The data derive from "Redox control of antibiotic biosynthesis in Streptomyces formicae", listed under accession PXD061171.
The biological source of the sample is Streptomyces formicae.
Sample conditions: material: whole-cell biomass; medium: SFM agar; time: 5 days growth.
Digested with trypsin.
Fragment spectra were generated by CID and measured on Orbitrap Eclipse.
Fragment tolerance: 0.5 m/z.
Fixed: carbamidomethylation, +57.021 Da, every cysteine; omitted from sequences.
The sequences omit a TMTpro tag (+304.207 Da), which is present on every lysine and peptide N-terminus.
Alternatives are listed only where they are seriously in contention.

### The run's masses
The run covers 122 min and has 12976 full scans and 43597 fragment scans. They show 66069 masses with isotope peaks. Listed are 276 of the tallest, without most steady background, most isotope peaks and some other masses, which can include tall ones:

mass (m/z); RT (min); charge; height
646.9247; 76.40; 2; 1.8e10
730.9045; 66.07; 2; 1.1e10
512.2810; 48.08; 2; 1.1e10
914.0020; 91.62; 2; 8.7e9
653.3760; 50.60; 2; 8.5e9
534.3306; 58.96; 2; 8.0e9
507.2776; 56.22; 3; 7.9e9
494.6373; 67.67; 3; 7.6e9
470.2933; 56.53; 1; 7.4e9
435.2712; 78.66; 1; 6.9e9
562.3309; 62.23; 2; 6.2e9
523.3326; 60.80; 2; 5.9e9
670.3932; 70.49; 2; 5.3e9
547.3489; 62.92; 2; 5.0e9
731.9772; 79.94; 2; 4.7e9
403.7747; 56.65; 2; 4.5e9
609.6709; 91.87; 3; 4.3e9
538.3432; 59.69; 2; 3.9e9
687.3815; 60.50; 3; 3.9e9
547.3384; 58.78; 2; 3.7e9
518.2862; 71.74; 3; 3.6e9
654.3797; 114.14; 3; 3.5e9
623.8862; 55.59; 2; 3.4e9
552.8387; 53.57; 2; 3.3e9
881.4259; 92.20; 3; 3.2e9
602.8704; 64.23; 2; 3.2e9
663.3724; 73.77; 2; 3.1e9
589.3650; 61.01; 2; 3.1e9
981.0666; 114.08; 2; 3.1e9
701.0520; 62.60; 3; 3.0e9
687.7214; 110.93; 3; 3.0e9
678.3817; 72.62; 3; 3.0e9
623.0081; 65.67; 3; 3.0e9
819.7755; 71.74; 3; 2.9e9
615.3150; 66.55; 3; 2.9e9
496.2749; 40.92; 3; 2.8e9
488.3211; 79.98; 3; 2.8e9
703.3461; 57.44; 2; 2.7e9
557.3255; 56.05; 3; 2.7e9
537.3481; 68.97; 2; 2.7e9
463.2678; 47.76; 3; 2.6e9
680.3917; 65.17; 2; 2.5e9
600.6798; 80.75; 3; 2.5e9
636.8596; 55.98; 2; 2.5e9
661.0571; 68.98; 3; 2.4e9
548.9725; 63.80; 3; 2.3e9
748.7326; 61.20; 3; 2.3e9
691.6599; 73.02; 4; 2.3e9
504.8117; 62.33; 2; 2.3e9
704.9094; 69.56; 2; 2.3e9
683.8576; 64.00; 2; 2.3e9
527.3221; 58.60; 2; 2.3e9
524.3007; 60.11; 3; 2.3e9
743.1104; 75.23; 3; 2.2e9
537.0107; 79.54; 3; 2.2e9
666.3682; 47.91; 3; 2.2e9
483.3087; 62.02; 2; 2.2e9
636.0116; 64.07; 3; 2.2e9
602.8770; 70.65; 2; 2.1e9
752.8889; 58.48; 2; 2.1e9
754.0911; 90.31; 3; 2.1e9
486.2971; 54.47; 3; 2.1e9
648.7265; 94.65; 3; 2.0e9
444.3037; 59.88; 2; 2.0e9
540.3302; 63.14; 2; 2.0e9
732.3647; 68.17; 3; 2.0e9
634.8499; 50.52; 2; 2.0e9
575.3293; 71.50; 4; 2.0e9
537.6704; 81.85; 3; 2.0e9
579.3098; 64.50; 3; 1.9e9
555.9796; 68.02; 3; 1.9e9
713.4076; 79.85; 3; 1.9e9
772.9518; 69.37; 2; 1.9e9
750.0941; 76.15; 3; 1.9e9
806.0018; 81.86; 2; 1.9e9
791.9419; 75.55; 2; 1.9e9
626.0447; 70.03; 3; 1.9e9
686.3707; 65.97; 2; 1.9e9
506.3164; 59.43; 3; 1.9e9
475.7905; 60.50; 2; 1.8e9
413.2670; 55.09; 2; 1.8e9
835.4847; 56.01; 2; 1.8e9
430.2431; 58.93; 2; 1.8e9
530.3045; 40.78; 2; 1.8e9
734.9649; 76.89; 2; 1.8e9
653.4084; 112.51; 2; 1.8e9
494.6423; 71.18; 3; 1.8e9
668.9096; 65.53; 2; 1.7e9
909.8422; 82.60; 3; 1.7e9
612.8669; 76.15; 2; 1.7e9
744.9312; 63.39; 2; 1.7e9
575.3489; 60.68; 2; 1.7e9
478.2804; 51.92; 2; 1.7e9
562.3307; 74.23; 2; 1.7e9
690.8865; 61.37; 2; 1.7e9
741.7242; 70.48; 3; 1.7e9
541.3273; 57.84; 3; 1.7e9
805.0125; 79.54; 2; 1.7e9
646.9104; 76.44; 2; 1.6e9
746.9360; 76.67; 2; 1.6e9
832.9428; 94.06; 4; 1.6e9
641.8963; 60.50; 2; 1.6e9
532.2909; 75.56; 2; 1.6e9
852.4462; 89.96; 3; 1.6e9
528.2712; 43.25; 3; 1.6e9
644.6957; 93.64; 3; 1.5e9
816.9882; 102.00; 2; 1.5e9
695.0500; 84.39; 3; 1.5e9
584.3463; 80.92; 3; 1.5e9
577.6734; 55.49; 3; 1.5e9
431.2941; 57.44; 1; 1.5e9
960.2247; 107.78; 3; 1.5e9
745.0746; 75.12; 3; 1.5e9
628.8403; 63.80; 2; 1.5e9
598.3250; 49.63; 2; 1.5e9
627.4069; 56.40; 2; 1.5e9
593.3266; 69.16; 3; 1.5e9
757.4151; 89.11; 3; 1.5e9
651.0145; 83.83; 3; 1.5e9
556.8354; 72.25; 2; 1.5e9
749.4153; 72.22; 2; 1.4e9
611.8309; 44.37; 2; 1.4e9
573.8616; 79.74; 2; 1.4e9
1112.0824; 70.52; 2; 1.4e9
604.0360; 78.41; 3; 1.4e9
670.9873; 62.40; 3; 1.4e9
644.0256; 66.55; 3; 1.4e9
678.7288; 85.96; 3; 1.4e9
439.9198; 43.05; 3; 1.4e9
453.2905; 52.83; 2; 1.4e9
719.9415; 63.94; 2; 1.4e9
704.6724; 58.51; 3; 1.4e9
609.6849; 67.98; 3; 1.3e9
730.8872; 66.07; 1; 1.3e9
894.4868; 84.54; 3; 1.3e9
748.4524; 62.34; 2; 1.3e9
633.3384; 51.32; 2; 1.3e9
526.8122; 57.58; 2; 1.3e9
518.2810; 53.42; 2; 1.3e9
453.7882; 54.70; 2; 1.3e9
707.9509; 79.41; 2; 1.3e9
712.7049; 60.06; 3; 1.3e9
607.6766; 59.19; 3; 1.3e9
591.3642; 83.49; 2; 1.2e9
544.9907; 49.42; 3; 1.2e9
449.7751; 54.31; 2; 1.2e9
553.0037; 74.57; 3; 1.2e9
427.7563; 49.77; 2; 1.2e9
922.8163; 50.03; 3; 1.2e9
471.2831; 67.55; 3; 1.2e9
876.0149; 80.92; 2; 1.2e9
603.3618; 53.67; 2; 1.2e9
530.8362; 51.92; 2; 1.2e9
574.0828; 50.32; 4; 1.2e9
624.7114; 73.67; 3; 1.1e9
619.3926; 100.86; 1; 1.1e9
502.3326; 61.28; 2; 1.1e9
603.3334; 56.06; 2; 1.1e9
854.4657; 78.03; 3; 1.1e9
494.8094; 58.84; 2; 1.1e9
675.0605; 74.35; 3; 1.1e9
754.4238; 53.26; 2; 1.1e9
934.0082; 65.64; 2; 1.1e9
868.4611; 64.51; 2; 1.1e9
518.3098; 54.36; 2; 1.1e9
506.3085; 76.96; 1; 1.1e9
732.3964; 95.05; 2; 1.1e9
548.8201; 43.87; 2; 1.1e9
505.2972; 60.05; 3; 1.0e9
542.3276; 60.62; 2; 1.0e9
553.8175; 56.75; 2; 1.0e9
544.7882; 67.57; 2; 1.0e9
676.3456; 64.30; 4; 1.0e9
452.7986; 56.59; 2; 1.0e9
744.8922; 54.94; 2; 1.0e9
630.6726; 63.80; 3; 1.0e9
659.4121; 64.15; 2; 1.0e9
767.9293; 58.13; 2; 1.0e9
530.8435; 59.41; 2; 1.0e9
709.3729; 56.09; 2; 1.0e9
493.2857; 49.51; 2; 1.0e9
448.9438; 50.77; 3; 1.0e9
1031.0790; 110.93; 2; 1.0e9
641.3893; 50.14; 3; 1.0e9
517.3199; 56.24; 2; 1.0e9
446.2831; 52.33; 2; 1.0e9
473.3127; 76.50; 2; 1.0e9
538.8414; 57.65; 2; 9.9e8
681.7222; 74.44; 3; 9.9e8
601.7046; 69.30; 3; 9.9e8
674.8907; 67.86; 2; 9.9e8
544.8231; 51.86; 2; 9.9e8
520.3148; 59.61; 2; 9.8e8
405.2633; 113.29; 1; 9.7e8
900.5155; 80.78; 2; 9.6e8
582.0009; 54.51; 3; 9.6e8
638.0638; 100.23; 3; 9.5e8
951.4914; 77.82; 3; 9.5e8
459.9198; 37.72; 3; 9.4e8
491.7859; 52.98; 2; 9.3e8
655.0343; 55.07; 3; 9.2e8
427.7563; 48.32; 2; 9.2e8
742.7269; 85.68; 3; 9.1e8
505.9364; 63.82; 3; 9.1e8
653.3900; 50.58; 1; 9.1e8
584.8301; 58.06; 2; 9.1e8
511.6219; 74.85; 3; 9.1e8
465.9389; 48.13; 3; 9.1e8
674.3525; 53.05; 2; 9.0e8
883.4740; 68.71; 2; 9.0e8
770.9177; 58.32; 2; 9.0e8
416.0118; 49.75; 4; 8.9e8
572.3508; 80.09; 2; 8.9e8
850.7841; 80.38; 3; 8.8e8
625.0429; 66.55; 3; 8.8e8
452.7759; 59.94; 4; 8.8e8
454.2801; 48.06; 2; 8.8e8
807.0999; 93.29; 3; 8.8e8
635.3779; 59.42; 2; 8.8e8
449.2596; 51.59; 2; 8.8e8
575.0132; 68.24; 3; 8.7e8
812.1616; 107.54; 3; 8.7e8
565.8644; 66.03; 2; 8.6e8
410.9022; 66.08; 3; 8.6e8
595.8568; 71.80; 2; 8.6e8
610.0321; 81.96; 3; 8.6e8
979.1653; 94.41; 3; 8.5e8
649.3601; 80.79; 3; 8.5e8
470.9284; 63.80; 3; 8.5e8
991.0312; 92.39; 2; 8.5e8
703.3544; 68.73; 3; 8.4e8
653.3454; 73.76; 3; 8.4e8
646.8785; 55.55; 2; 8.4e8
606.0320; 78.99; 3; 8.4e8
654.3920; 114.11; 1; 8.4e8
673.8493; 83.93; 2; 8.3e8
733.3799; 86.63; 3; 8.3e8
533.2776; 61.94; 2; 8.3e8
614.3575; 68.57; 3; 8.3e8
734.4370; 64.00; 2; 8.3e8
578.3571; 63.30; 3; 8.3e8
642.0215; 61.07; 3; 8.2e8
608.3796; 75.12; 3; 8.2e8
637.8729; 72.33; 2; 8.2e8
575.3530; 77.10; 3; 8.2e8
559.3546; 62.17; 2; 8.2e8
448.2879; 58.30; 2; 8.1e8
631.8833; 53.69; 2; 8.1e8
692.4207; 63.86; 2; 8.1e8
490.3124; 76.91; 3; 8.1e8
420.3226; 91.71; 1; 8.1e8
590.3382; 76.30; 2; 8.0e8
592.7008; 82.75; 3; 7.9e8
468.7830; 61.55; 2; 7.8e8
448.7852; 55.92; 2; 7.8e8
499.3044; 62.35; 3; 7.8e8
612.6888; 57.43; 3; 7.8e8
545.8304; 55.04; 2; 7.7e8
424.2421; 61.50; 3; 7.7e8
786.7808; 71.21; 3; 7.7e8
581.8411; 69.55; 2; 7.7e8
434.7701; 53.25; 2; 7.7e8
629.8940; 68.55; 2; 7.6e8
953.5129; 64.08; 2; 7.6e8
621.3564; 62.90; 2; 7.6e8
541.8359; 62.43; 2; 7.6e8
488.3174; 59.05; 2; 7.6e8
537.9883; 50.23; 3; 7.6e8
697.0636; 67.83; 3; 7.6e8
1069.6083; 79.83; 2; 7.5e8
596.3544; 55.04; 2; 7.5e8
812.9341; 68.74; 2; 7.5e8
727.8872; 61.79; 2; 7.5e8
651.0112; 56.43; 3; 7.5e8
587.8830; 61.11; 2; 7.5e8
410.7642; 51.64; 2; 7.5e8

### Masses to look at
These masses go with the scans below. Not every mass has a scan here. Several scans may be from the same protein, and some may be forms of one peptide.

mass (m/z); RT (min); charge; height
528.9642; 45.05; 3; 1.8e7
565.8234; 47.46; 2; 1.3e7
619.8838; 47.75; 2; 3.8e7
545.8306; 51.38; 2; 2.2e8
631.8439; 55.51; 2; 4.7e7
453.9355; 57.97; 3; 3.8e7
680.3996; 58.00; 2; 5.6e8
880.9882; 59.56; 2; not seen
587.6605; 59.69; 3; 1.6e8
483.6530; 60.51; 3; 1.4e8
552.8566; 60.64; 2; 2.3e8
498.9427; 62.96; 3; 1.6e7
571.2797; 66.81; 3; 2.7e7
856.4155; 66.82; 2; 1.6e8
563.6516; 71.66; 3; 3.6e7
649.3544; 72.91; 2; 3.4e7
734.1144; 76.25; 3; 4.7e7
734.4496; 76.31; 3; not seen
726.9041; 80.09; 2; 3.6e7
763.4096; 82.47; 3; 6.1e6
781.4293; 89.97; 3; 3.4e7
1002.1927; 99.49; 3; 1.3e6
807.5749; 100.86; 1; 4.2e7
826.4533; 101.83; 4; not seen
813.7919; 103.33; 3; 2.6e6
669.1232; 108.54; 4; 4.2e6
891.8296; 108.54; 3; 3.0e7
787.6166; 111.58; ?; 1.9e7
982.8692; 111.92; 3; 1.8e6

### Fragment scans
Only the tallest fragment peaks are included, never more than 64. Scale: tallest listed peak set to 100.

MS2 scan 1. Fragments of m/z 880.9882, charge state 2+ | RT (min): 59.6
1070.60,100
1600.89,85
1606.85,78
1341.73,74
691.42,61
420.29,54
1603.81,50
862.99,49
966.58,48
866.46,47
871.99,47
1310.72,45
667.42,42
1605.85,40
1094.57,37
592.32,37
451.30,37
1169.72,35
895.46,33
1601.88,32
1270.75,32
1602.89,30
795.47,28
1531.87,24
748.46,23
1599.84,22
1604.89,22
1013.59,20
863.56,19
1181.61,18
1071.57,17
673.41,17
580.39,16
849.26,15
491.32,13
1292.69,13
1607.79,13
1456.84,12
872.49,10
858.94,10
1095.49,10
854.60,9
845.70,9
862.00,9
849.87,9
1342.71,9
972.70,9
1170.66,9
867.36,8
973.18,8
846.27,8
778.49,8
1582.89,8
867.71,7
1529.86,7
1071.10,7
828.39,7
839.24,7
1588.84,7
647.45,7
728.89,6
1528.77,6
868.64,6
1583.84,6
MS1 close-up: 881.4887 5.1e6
What each peak is:
420.29  b1
451.30  y1
491.32  b2
580.39  y2
592.32  b3
667.42  y3
673.41  b4-H2O
691.42  b4
748.46  b5
778.49  y4-NH3
795.47  y4
866.46  y5
867.36  y5+i
871.99  p-H2O^2
895.46  b6
966.58  b7
1013.59  y6
1070.60  y7
1094.57  b8
1095.49  b8+i
1169.72  y8
1170.66  y8+i
1181.61  b9
1270.75  y9
1292.69  b10-H2O
1310.72  b10
1341.73  y10
1342.71  y10+i
Peptide: DATVGFAQSEK - 99%

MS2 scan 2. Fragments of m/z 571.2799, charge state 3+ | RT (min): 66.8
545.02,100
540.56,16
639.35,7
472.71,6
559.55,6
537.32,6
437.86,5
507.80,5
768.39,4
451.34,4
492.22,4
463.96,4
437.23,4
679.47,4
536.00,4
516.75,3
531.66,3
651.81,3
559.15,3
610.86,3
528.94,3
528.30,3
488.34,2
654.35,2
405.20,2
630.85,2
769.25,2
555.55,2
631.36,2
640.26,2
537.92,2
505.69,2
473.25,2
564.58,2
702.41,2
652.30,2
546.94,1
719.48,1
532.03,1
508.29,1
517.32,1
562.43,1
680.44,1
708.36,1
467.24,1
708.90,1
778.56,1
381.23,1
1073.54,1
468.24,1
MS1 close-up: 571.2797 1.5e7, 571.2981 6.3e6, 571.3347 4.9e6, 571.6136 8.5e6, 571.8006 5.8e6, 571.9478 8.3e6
What each peak is:
405.20  y3
472.71  b6^2
492.22  y4
528.30  b7-H2O^2
610.86  b8^2
639.35  y5
640.26  y5+i
654.35  b9^2
768.39  y6
769.25  y6+i
Peptide: YSFNGAEFSTER - 90%

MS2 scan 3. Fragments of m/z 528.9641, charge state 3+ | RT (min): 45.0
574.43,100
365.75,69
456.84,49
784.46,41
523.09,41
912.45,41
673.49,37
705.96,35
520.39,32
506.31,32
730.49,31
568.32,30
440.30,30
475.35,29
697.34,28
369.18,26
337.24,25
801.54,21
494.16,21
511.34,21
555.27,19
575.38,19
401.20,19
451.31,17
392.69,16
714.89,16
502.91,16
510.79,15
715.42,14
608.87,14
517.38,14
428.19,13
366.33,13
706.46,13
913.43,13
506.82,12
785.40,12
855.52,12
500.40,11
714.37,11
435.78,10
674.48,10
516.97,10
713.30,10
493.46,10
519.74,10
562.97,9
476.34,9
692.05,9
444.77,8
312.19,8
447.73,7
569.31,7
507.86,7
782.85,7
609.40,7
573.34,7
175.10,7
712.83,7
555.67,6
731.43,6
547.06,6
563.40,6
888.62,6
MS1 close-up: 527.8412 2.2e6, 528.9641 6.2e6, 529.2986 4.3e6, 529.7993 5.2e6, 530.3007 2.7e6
What each peak is:
175.10  y1
312.19  y2
369.18  y3
392.69  y7^2
401.20  b6^2
428.19  y8^2
435.78  b7-H2O^2
440.30  y4
444.77  b7^2
447.73  y9-H2O^2
456.84  y9^2
475.35  b2
476.34  b2+i
500.40  b8-H2O^2
506.31  y10^2
523.09  p-H2O^3
555.67  y11^2
568.32  y5
569.31  y5+i
573.34  b9^2
574.43  b3
575.38  b3+i
608.87  b10^2
673.49  b4
674.48  b4+i
697.34  y6
705.96  b12^2
730.49  b5
731.43  b5+i
784.46  y7
785.40  y7+i
801.54  b6
855.52  y8
888.62  b7
912.45  y9
913.43  y9+i
Peptide: AVVVGASEQAGHR - 99%

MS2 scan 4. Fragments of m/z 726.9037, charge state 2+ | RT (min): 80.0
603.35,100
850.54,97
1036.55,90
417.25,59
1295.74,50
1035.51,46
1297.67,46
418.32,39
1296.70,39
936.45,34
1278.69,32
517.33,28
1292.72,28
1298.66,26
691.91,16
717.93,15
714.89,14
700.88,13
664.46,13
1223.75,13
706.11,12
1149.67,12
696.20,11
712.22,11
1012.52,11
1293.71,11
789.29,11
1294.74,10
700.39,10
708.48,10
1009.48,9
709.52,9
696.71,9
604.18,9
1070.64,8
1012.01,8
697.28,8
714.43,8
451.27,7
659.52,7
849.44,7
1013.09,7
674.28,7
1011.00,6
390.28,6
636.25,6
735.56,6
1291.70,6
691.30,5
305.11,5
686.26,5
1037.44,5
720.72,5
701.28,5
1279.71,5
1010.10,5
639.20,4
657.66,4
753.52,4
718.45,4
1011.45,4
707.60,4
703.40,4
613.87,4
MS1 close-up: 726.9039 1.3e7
What each peak is:
390.28  a1
417.25  y3
517.33  b2
603.35  y5
604.18  y5+i
664.46  b3
700.39  y6-H2O
707.60  a4
717.93  p-H2O^2
735.56  b4
789.29  y7
850.54  b5
936.45  y8
1035.51  y9
1036.55  b7
1037.44  b7+i
1149.67  b8
1278.69  b9
1279.71  b9+i
Peptide: LVFADADLER - 99%

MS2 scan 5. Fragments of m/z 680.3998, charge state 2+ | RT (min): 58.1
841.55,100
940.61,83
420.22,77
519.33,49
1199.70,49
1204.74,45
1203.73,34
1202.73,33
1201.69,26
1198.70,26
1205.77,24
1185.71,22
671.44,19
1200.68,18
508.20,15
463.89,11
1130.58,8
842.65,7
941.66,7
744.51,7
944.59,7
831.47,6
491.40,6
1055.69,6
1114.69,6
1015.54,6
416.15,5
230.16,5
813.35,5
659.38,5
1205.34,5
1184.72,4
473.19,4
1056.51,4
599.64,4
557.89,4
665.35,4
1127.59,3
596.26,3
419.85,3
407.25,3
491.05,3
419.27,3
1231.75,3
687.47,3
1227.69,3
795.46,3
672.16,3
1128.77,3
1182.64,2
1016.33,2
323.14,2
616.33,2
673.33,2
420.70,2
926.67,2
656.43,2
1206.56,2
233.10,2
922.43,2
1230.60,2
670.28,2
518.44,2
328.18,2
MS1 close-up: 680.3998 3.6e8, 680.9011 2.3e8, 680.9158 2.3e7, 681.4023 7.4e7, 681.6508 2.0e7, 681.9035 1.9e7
What each peak is:
328.18  y3-NH3
420.22  b1
491.40  a2
519.33  b2
656.43  y7-NH3
659.38  a4
671.44  p-H2O^2
687.47  b4
831.47  b6
841.55  y9
842.65  y9+i
926.67  b7-H2O
940.61  y10
941.66  y10+i
944.59  b7
1015.54  b8
1114.69  b9
1185.71  b10
Peptide: DVPAGSLAVAR - 99%

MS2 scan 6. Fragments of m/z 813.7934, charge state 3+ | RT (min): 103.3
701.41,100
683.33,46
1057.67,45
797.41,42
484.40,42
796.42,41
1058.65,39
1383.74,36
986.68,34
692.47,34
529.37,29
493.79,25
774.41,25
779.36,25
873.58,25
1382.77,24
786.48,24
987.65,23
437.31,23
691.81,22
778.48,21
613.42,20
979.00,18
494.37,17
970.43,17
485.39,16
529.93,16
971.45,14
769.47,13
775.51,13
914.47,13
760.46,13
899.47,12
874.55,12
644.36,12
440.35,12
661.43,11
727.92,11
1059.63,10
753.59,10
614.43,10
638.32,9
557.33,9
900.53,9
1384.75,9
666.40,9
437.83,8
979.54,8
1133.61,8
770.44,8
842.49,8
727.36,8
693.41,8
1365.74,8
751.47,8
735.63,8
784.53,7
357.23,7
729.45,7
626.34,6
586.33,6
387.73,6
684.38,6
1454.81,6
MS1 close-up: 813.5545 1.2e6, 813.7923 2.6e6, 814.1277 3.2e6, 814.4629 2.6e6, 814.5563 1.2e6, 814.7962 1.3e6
What each peak is:
387.73  b5^2
484.40  y4
485.39  y4+i
613.42  y5
614.43  y5+i
661.43  b4
691.81  y12^2 or b11^2
727.36  y13^2
774.41  b5
775.51  b5+i
873.58  b6
874.55  b6+i
986.68  b7
987.65  b7+i
1057.67  b8
1365.74  y12-NH3
1382.77  y12
Peptide: GADLLVIAPLNSDGWEPVLR - 99%

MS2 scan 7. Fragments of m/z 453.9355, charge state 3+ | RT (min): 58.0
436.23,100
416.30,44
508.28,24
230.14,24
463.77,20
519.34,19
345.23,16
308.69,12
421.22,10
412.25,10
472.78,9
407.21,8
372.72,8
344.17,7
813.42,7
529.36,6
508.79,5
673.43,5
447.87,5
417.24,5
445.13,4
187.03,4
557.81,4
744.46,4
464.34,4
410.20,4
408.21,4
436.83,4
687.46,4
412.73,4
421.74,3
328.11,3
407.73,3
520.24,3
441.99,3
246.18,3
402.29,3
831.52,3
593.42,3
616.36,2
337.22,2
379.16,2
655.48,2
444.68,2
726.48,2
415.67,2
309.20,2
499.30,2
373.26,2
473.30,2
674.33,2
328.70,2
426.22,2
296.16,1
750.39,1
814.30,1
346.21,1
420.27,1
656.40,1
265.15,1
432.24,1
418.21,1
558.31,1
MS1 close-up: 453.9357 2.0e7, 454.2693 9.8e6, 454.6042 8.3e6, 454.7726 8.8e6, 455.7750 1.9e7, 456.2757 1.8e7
Same neutral mass as scan 5, in a different charge state and at about the same time. The peaks in common include scan 5's b2, b4 and b6.
What each peak is:
246.18  y2
308.69  y6^2
337.22  y7^2
345.23  y3
372.72  y8^2 or b5^2
407.21  b6-H2O^2
412.25  y9-H2O^2
416.30  y4
417.24  y4+i
421.22  y9^2
463.77  b7-H2O^2
472.78  b7^2
508.28  b8^2
519.34  b2
520.24  b2+i
529.36  y5
557.81  b9^2
593.42  b10^2
673.43  y7
674.33  y7+i
687.46  b4
813.42  b6-H2O
814.30  b6-H2O+i
831.52  b6
Peptide: DVPAGSLAVAR - 99%

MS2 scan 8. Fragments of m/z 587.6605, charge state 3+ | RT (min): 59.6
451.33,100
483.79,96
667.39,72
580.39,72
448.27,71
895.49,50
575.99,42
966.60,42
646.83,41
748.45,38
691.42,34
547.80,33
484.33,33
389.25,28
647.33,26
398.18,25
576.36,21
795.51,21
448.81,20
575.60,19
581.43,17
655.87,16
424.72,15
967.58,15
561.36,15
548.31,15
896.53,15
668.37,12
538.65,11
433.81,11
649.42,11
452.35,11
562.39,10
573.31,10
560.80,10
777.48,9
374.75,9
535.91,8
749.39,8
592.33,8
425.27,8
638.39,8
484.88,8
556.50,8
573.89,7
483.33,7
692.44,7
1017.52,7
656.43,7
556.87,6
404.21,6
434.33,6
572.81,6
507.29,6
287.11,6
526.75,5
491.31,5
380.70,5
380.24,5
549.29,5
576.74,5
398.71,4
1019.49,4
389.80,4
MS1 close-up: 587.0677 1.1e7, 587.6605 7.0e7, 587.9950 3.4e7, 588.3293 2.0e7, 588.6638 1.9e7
The same neutral mass as scan 1, at another charge and at about the same time. Recurring here: that scan's b4, b5, b6, b7, y1, y2, y3 and y4.
What each peak is:
374.75  b5^2
433.81  y5^2
448.27  b6^2
451.33  y1
452.35  y1+i
483.79  b7^2
491.31  b2
507.29  y6^2
535.91  y7^2
547.80  b8^2
576.36  y8-H2O^2
580.39  y2
581.43  y2+i
592.33  b3
646.83  b10-H2O^2
649.42  y3-H2O
655.87  b10^2
667.39  y3
668.37  y3+i
691.42  b4
692.44  b4+i
748.45  b5
749.39  b5+i
777.48  y4-H2O
795.51  y4
895.49  b6
896.53  b6+i
966.60  b7
967.58  b7+i
Peptide: DATVGFAQSEK - 99%

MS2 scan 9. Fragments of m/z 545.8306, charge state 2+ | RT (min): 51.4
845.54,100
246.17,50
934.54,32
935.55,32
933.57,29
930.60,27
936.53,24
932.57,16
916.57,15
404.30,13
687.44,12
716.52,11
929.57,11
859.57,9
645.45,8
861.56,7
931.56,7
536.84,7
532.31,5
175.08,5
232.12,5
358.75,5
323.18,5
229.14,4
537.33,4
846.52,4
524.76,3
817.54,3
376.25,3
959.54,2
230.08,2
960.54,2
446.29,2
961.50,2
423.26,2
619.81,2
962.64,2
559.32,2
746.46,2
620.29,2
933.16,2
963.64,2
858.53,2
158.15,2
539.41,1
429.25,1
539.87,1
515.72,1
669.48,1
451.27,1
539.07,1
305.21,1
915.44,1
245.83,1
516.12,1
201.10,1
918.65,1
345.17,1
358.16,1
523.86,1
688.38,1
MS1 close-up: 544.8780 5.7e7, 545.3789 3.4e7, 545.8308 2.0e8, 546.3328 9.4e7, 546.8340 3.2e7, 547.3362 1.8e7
What each peak is:
175.08  y1
229.14  y2-NH3
246.17  y2
376.25  a1
404.30  b1
446.29  y4
532.31  b2
536.84  p-H2O^2
645.45  b3
687.44  y6
688.38  y6+i
716.52  b4
817.54  a5
845.54  b5
846.52  b5+i
916.57  b6
Peptide: VQLAEAR - 99%

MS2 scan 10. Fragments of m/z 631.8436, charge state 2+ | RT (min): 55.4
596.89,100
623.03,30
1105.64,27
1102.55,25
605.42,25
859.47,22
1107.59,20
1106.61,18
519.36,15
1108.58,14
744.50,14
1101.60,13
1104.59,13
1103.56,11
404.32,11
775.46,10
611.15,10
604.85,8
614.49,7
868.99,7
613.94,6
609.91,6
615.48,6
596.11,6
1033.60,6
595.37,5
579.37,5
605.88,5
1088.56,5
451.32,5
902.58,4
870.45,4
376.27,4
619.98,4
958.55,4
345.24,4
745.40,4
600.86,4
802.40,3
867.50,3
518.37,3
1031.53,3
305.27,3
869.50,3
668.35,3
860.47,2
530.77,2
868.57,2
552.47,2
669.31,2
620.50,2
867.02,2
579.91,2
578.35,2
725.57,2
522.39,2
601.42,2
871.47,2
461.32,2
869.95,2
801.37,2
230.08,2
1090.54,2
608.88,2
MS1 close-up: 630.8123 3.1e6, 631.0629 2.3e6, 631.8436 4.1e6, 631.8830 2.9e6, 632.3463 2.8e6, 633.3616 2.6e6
What each peak is:
376.27  a1
404.32  b1
461.32  b2
518.37  b3
519.36  y4
615.48  b4
623.03  p-H2O^2
744.50  b5
802.40  y7
859.47  y8
860.47  y8+i
902.58  b7
1088.56  b8
Peptide: VGGPEGTWR - 99%

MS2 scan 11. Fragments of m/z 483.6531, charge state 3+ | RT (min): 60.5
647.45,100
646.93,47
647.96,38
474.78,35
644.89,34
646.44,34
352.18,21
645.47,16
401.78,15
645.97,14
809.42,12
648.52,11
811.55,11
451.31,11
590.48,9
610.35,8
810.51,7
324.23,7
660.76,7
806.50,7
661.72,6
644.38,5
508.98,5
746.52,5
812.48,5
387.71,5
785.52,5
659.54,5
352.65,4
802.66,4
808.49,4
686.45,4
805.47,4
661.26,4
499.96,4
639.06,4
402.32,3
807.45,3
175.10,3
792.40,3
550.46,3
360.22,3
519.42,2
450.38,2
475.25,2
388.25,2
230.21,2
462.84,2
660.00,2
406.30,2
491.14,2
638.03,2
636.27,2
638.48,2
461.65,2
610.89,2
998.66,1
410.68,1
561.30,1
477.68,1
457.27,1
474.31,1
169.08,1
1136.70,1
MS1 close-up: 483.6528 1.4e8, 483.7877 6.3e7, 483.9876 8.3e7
What each peak is:
324.23  y3^2
352.18  b3^2
401.78  b4^2
450.38  b5^2
451.31  y1
499.96  b6^2
550.46  y2
647.45  y3
686.45  b3-NH3
746.52  y4
785.52  b4-NH3
802.66  b4
998.66  b6
Peptide: RIEVPVK - 99%

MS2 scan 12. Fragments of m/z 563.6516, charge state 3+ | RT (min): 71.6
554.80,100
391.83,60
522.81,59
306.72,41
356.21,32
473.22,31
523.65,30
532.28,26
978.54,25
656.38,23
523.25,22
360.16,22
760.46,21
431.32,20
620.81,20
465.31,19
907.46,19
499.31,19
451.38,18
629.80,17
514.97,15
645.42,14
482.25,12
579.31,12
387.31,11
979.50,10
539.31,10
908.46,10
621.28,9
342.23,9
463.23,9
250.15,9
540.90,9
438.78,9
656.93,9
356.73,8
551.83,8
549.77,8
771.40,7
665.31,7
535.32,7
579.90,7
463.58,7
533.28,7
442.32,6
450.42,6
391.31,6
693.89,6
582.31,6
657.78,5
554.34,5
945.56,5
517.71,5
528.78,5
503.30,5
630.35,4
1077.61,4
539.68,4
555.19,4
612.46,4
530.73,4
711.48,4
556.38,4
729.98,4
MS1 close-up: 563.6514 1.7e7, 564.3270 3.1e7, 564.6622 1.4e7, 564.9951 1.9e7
What each peak is:
250.15  b2^2
306.72  b3^2
342.23  y4-H2O
356.21  b4^2
360.16  y4
391.83  b5^2
431.32  y5
465.31  b6^2
499.31  b2
522.81  b7^2
532.28  y6
533.28  y6+i
539.31  y11^2
579.31  b8^2
612.46  b3
629.80  b9^2
645.42  y7
665.31  b10^2
693.89  b11^2
711.48  b4
760.46  y8
907.46  y9
908.46  y9+i
978.54  y10
979.50  y10+i
1077.61  y11
Peptide: GHLVAFDLTAGAGR - 99%

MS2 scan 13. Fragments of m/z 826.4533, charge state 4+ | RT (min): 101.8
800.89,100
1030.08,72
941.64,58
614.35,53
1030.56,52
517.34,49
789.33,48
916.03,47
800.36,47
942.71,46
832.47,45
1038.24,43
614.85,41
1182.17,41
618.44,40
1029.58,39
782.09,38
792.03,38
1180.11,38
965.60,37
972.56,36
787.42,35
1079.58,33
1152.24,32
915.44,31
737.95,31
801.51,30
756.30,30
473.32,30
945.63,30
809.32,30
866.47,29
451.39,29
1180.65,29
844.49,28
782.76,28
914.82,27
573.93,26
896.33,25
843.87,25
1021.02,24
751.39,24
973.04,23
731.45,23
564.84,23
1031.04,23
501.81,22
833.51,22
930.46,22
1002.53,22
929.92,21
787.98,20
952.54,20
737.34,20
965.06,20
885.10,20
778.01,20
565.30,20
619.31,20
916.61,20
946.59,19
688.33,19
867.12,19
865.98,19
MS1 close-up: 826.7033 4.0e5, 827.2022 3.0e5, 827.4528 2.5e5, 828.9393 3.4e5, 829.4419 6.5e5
What each peak is:
517.34  y5
618.44  y6
619.31  y6+i
731.45  y7
787.42  y15^2
832.47  b5
833.51  b5+i
843.87  y16^2
844.49  y8
865.98  b15^2
915.44  b16^2
941.64  y9
945.63  b6
946.59  b6+i
965.06  b17^2
1002.53  b7
1029.58  y20^2
1079.58  y21^2
1180.11  y24^2
Peptide: IGLDELGGSVDGTVIVVCGDTPLLTGATLR - 90%

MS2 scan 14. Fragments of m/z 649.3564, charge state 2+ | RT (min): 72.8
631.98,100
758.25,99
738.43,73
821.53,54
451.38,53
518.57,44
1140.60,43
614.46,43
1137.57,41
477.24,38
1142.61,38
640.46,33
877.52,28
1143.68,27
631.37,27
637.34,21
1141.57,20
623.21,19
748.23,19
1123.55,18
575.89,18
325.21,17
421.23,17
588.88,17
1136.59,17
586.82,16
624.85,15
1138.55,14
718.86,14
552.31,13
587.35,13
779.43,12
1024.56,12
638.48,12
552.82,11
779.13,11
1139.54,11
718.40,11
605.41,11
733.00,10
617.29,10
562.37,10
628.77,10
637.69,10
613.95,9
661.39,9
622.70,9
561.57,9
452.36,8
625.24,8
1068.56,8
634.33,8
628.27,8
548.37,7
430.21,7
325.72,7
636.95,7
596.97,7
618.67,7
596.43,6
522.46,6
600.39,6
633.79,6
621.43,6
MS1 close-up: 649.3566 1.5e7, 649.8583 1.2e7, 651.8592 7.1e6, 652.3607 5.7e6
What each peak is:
421.23  y3
477.24  b2
548.37  b3
637.34  y5
640.46  p-H2O^2
661.39  b4
821.53  y7
877.52  b6
1024.56  b7
1123.55  b8
Peptide: GDALSEFVR - 99%

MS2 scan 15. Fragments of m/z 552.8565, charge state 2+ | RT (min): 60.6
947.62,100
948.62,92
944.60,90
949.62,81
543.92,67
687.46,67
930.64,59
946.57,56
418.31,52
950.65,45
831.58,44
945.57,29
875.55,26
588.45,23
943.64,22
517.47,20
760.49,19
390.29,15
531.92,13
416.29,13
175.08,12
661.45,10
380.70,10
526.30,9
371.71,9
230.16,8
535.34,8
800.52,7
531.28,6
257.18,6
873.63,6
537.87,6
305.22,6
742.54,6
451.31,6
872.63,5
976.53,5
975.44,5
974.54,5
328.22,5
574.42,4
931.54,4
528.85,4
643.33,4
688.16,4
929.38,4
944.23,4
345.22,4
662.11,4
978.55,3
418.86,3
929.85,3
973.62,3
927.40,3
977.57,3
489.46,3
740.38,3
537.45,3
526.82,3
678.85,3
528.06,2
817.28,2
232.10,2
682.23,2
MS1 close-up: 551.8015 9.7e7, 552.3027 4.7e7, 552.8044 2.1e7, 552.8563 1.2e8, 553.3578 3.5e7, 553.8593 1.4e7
What each peak is:
175.08  y1
328.22  y3-NH3
345.22  y3
390.29  a1
418.31  b1
489.46  a2
517.47  b2
531.28  y5
543.92  p-H2O^2
574.42  b3
588.45  y6
661.45  b4
687.46  y7
742.54  b5-H2O
760.49  b5
831.58  b6
930.64  b7
931.54  b7+i
Peptide: IVGSVAVR - 99%

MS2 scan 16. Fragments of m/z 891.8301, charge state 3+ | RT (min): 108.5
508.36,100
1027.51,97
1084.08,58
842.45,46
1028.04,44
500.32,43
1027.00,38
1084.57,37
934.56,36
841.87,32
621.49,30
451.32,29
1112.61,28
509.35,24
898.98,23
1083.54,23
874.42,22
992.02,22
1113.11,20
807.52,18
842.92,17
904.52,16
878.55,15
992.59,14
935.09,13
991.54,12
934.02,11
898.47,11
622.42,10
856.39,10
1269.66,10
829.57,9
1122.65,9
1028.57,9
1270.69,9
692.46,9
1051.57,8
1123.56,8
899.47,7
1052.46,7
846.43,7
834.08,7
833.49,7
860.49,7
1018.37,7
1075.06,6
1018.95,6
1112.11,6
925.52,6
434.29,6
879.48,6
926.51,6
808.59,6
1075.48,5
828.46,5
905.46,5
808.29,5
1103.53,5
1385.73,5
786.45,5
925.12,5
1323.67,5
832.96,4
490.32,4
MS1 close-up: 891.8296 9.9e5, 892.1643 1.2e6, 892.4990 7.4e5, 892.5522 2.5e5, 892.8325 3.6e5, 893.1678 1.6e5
What each peak is:
451.32  y1
490.32  y2-H2O
508.36  y2
509.35  y2+i
621.49  y3
622.42  y3+i
692.46  y4
807.52  y5
832.96  b13-H2O^2
841.87  b13^2
860.49  y6-H2O
878.55  y6
879.48  y6+i
898.98  b14^2
904.52  b6
905.46  b6+i
925.12  b15-H2O^2
934.02  b15^2
935.09  y15^2
991.54  y7 or b16^2
1027.51  b17^2
1051.57  b7
1083.54  b18^2
1122.65  b8
1123.56  b8+i
1269.66  b9
1270.69  b9+i
Peptide: EINSGVFAFDGQLLADALGK - 99%

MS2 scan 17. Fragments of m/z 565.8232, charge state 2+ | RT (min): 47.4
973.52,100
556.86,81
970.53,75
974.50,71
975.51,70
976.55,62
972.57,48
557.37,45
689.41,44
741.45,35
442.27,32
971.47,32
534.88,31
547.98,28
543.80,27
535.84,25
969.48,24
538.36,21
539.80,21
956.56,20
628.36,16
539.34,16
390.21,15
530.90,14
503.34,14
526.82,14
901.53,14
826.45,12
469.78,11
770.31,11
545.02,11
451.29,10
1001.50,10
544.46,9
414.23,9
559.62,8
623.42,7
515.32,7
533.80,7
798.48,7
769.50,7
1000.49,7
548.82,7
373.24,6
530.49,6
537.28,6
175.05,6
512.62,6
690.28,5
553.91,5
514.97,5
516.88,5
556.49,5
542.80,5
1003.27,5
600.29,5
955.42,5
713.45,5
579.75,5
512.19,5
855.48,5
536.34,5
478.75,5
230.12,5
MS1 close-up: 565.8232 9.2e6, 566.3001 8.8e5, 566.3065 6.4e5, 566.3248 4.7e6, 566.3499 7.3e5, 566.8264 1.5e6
What each peak is:
175.05  y1
373.24  y4-NH3
390.21  y4
414.23  a1
442.27  b1
503.34  y5
556.86  p-H2O^2
600.29  a2
628.36  b2
689.41  y6
690.28  y6+i
713.45  a3
741.45  b3
798.48  b4
855.48  b5
956.56  b6
Peptide: HWIGGTR - 99%

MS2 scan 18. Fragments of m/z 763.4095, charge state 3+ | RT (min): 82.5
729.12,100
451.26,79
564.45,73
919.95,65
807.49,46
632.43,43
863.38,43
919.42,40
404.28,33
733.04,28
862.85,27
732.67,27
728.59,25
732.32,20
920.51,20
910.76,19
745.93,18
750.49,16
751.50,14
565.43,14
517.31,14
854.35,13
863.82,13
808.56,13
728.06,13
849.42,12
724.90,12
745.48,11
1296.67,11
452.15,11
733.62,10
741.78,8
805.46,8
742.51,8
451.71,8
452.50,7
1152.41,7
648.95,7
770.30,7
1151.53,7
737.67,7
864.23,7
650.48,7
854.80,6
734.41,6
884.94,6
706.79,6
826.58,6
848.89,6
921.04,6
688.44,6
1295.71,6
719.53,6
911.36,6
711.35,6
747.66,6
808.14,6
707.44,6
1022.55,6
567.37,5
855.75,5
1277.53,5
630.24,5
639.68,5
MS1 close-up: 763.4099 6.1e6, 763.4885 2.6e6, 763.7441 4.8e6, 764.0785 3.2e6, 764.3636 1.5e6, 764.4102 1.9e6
What each peak is:
404.28  b1
451.26  y1
564.45  y2
565.43  y2+i
567.37  b8-H2O^2
732.32  b11-H2O^2 or y10-H2O^2
741.78  y10^2 or b11^2
750.49  y3
807.49  y4 or b5
863.38  b13^2
919.95  b14^2
1022.55  b7
1151.53  b8
1295.71  b10
Peptide: VTTSNNTEGSWGWIK - 99%

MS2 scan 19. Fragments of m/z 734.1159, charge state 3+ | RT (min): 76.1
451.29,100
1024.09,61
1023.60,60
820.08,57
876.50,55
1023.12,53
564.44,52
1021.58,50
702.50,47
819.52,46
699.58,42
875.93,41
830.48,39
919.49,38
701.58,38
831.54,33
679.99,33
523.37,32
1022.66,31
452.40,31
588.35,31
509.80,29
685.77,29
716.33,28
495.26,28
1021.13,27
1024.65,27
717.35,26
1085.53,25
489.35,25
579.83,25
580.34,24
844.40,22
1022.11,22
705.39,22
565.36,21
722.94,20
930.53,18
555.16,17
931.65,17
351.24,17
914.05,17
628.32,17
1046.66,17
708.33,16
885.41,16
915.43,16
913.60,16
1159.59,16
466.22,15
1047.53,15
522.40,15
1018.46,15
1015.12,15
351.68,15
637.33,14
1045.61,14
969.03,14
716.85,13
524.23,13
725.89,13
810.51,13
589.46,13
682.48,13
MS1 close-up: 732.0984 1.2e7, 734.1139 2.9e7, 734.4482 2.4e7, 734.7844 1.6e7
What each peak is:
351.24  y3^2
451.29  y1
452.40  y1+i
489.35  b2
523.37  b8^2
564.44  y2
565.36  y2+i
579.83  b9^2
588.35  b3
589.46  b3+i
699.58  y10^2
701.58  y3
830.48  y4
875.93  b14^2
1045.61  b8
Peptide: AIVQSQGGILVEHLK - 99%

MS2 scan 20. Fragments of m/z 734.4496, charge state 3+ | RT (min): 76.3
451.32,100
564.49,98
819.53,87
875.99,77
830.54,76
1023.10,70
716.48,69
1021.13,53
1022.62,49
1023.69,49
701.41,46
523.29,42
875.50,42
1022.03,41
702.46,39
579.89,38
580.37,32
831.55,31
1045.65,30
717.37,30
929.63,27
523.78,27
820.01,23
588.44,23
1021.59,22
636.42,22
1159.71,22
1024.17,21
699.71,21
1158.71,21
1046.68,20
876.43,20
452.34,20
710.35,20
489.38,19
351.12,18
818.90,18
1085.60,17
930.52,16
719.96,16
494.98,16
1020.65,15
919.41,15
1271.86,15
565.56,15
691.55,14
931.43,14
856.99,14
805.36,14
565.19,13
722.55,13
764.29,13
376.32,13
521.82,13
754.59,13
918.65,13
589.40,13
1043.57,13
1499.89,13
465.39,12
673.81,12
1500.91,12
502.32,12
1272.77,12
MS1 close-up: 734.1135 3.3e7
What each peak is:
376.32  b1
451.32  y1
452.34  y1+i
465.39  y5^2
489.38  b2
494.98  b7^2
521.82  y6^2
523.29  b8^2
564.49  y2
579.89  b9^2
588.44  b3
636.42  b10^2
699.71  y10^2
701.41  y3
716.48  b4
717.37  b4+i
818.90  b13^2
830.54  y4
831.55  y4+i
856.99  y13^2
875.99  b14^2
929.63  y5
930.52  y5+i
1045.65  b8
1046.68  b8+i
1158.71  b9
1271.86  b10
1272.77  b10+i
1499.89  b12
1500.91  b12+i
Peptide: AIVQSQGGILVEHLK via the M+1 peak - 99%

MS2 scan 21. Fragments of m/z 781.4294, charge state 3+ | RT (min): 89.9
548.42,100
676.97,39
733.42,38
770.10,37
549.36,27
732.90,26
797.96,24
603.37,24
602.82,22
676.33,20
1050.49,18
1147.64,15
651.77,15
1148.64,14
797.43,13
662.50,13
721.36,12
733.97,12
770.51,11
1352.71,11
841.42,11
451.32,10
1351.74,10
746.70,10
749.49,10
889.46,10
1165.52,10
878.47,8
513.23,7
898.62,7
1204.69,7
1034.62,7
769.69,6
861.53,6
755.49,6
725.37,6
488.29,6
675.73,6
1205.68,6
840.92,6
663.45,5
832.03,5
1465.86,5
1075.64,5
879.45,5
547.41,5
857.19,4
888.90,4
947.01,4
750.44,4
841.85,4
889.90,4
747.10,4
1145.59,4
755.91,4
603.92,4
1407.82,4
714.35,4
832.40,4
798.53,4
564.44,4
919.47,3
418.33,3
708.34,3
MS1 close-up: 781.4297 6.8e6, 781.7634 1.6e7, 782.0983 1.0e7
What each peak is:
418.33  b1
451.32  y1
548.42  y2
549.36  y2+i
602.82  b9^2
662.50  y3
676.33  b10^2
732.90  b11^2
749.49  y4
750.44  y4+i
797.43  b12^2
832.03  b13-H2O^2
841.42  b13^2
861.53  y5-NH3
878.47  y5
879.45  y5+i
919.47  b6
1034.62  b7
1147.64  b8
1148.64  b8+i
1204.69  b9
1205.68  b9+i
1351.74  b10
Peptide: LASDVEDLGFIESNPK - 99%

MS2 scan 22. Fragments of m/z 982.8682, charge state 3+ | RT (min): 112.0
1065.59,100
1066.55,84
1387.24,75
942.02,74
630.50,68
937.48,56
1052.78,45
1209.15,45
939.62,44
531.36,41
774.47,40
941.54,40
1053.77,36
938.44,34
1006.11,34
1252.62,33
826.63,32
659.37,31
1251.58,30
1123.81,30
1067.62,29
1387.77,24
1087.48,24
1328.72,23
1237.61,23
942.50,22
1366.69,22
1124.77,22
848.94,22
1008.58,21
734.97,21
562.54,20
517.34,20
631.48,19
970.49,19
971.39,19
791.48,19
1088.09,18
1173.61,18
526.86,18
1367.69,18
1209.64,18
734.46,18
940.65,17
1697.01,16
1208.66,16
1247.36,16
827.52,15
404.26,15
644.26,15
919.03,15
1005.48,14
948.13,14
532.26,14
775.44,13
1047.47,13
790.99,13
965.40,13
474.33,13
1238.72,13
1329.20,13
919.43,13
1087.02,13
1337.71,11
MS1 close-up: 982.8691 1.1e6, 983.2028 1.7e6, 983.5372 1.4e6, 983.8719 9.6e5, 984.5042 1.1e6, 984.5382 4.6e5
What each peak is:
404.26  b1
474.33  y4
517.34  b2
531.36  y5
532.26  y5+i
562.54  b8^2
630.50  b3
631.48  b3+i
659.37  y7
734.46  b11^2
774.47  y8
775.44  y8+i
791.48  b12^2
826.63  b5
827.52  b5+i
848.94  b13^2
919.43  y9-H2O
937.48  y9
938.44  y9+i
939.62  b6
940.65  b6+i
942.02  b14^2
948.13  y18^2
970.49  b15^2
1005.48  b16^2
1008.58  y10
1047.47  y11-H2O
1052.78  b7
1053.77  b7+i
1065.59  y11
1066.55  y11+i
1087.48  b17^2
1123.81  b8
1124.77  b8+i
1173.61  b19^2
1208.66  b20^2
1237.61  b21^2
1251.58  y12
1366.69  y13
1367.69  y13+i
1387.24  b24^2
Peptide: VLLPVLLADNDLDWGAYDGAGSLVR - 99%

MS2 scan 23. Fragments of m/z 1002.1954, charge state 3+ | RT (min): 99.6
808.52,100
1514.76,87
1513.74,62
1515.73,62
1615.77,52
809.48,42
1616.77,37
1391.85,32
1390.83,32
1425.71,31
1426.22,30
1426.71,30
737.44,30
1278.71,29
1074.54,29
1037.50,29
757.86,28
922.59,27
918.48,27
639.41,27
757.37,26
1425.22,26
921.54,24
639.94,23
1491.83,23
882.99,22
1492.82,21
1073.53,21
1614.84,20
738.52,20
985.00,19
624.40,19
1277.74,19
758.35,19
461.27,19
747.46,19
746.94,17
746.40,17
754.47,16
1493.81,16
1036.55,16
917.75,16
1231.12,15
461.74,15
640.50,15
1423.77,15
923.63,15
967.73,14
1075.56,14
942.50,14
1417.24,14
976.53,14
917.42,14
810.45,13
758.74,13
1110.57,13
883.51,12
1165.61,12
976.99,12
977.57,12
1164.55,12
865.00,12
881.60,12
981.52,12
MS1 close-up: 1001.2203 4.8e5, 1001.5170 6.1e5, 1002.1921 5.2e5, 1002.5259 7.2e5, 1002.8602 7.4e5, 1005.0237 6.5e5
What each peak is:
624.40  b3
737.44  b4
754.47  y6
757.86  y13^2
917.42  y7
921.54  b6
985.00  y17^2
1036.55  b7
1073.53  y9
1164.55  b8
1277.74  b9
1390.83  b10
1391.85  b10+i
1491.83  b11
1492.82  b11+i
1513.74  y13
1614.84  y14
Peptide: DGFLAIDQLITPDEVGVYHAELER - 99%

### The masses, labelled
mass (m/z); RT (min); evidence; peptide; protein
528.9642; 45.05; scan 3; AVVVGASEQAGHR; UspA domain-containing protein (A0A291QL49)
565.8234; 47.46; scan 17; HWIGGTR; 5-carboxymethyl-2-hydroxymuconate semialdehyde dehydrogenase (A0A291Q7U1)
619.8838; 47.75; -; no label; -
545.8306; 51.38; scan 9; VQLAEAR; glmU
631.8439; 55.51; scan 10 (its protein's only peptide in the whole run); VGGPEGTWR; Beta-lactamase-related domain-containing protein (A0A291QH41) (rests on one peptide)
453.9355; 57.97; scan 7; DVPAGSLAVAR; glmU
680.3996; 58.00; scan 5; DVPAGSLAVAR; glmU
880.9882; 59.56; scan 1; DATVGFAQSEK; Ribose ABC transport system, periplasmic ribose-binding protein RbsB (A0A291QKP0)
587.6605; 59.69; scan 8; DATVGFAQSEK; Ribose ABC transport system, periplasmic ribose-binding protein RbsB (A0A291QKP0)
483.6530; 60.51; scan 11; RIEVPVK; Acetoacetyl-CoA synthetase (A0A291Q302)
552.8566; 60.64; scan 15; IVGSVAVR; UspA domain-containing protein (A0A291QL49)
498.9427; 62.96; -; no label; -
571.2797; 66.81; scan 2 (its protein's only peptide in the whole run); YSFNGAEFSTER; DUF124 domain-containing protein (A0A291QFS8) (rests on one peptide)
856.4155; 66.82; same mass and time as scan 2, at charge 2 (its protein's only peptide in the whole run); YSFNGAEFSTER; DUF124 domain-containing protein (A0A291QFS8) (rests on one peptide)
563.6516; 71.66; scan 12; GHLVAFDLTAGAGR; Deferrochelatase (A0A291QBJ7)
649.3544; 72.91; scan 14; GDALSEFVR; Deferrochelatase (A0A291QBJ7)
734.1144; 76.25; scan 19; AIVQSQGGILVEHLK; Acetoacetyl-CoA synthetase (A0A291Q302)
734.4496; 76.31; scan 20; AIVQSQGGILVEHLK via the M+1 peak; Acetoacetyl-CoA synthetase (A0A291Q302)
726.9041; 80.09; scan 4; LVFADADLER; 5-carboxymethyl-2-hydroxymuconate semialdehyde dehydrogenase (A0A291Q7U1)
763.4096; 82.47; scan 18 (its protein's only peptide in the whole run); VTTSNNTEGSWGWIK; L,D-TPase catalytic domain-containing protein (A0A291QJF9) (rests on one peptide)
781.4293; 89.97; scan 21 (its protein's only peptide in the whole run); LASDVEDLGFIESNPK; infC (rests on one peptide)
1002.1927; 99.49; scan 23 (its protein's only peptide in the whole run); DGFLAIDQLITPDEVGVYHAELER; Ectoine hydroxylase (A0A291Q5I6) (rests on one peptide)
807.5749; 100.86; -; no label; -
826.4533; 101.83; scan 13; IGLDELGGSVDGTVIVVCGDTPLLTGATLR; glmU
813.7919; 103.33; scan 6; GADLLVIAPLNSDGWEPVLR; Ribose ABC transport system, periplasmic ribose-binding protein RbsB (A0A291QKP0)
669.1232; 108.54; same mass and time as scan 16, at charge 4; EINSGVFAFDGQLLADALGK; glmU
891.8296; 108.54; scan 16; EINSGVFAFDGQLLADALGK; glmU
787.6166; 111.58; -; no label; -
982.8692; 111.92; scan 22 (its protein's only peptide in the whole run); VLLPVLLADNDLDWGAYDGAGSLVR; 5-formyltetrahydrofolate cyclo-ligase (A0A291Q9V0) (rests on one peptide)

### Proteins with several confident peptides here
- Scans 1, 6 and 8: 2 peptides of Ribose ABC transport system, periplasmic ribose-binding protein RbsB (KY5_7372c, A0A291QKP0). These scans cover residues 72-82 and 129-148 of its 359 residues.
- Scans 3 and 15: 2 peptides of UspA domain-containing protein (KY5_7413c, A0A291QL49). These scans cover residues 120-140 of its 153 residues.
- Scans 4 and 17: 2 peptides of 5-carboxymethyl-2-hydroxymuconate semialdehyde dehydrogenase (KY5_2590c, A0A291Q7U1). These scans cover residues 21-27 and 277-286 of its 507 residues.
- Scans 5, 7, 9, 13 and 16: 4 peptides of Bifunctional protein GlmU (glmU, A0A291Q9N7). These scans cover residues 72-101, 157-176, 220-226 and 419-429 of its 463 residues.
- Scans 11, 19 and 20: 2 peptides of Acetoacetyl-CoA synthetase (KY5_1122c, A0A291Q302). These scans cover residues 284-298 and 621-627 of its 661 residues.
- Scans 12 and 14: 2 peptides of Deferrochelatase (KY5_3984, A0A291QBJ7). These scans cover residues 75-88 and 380-388 of its 414 residues.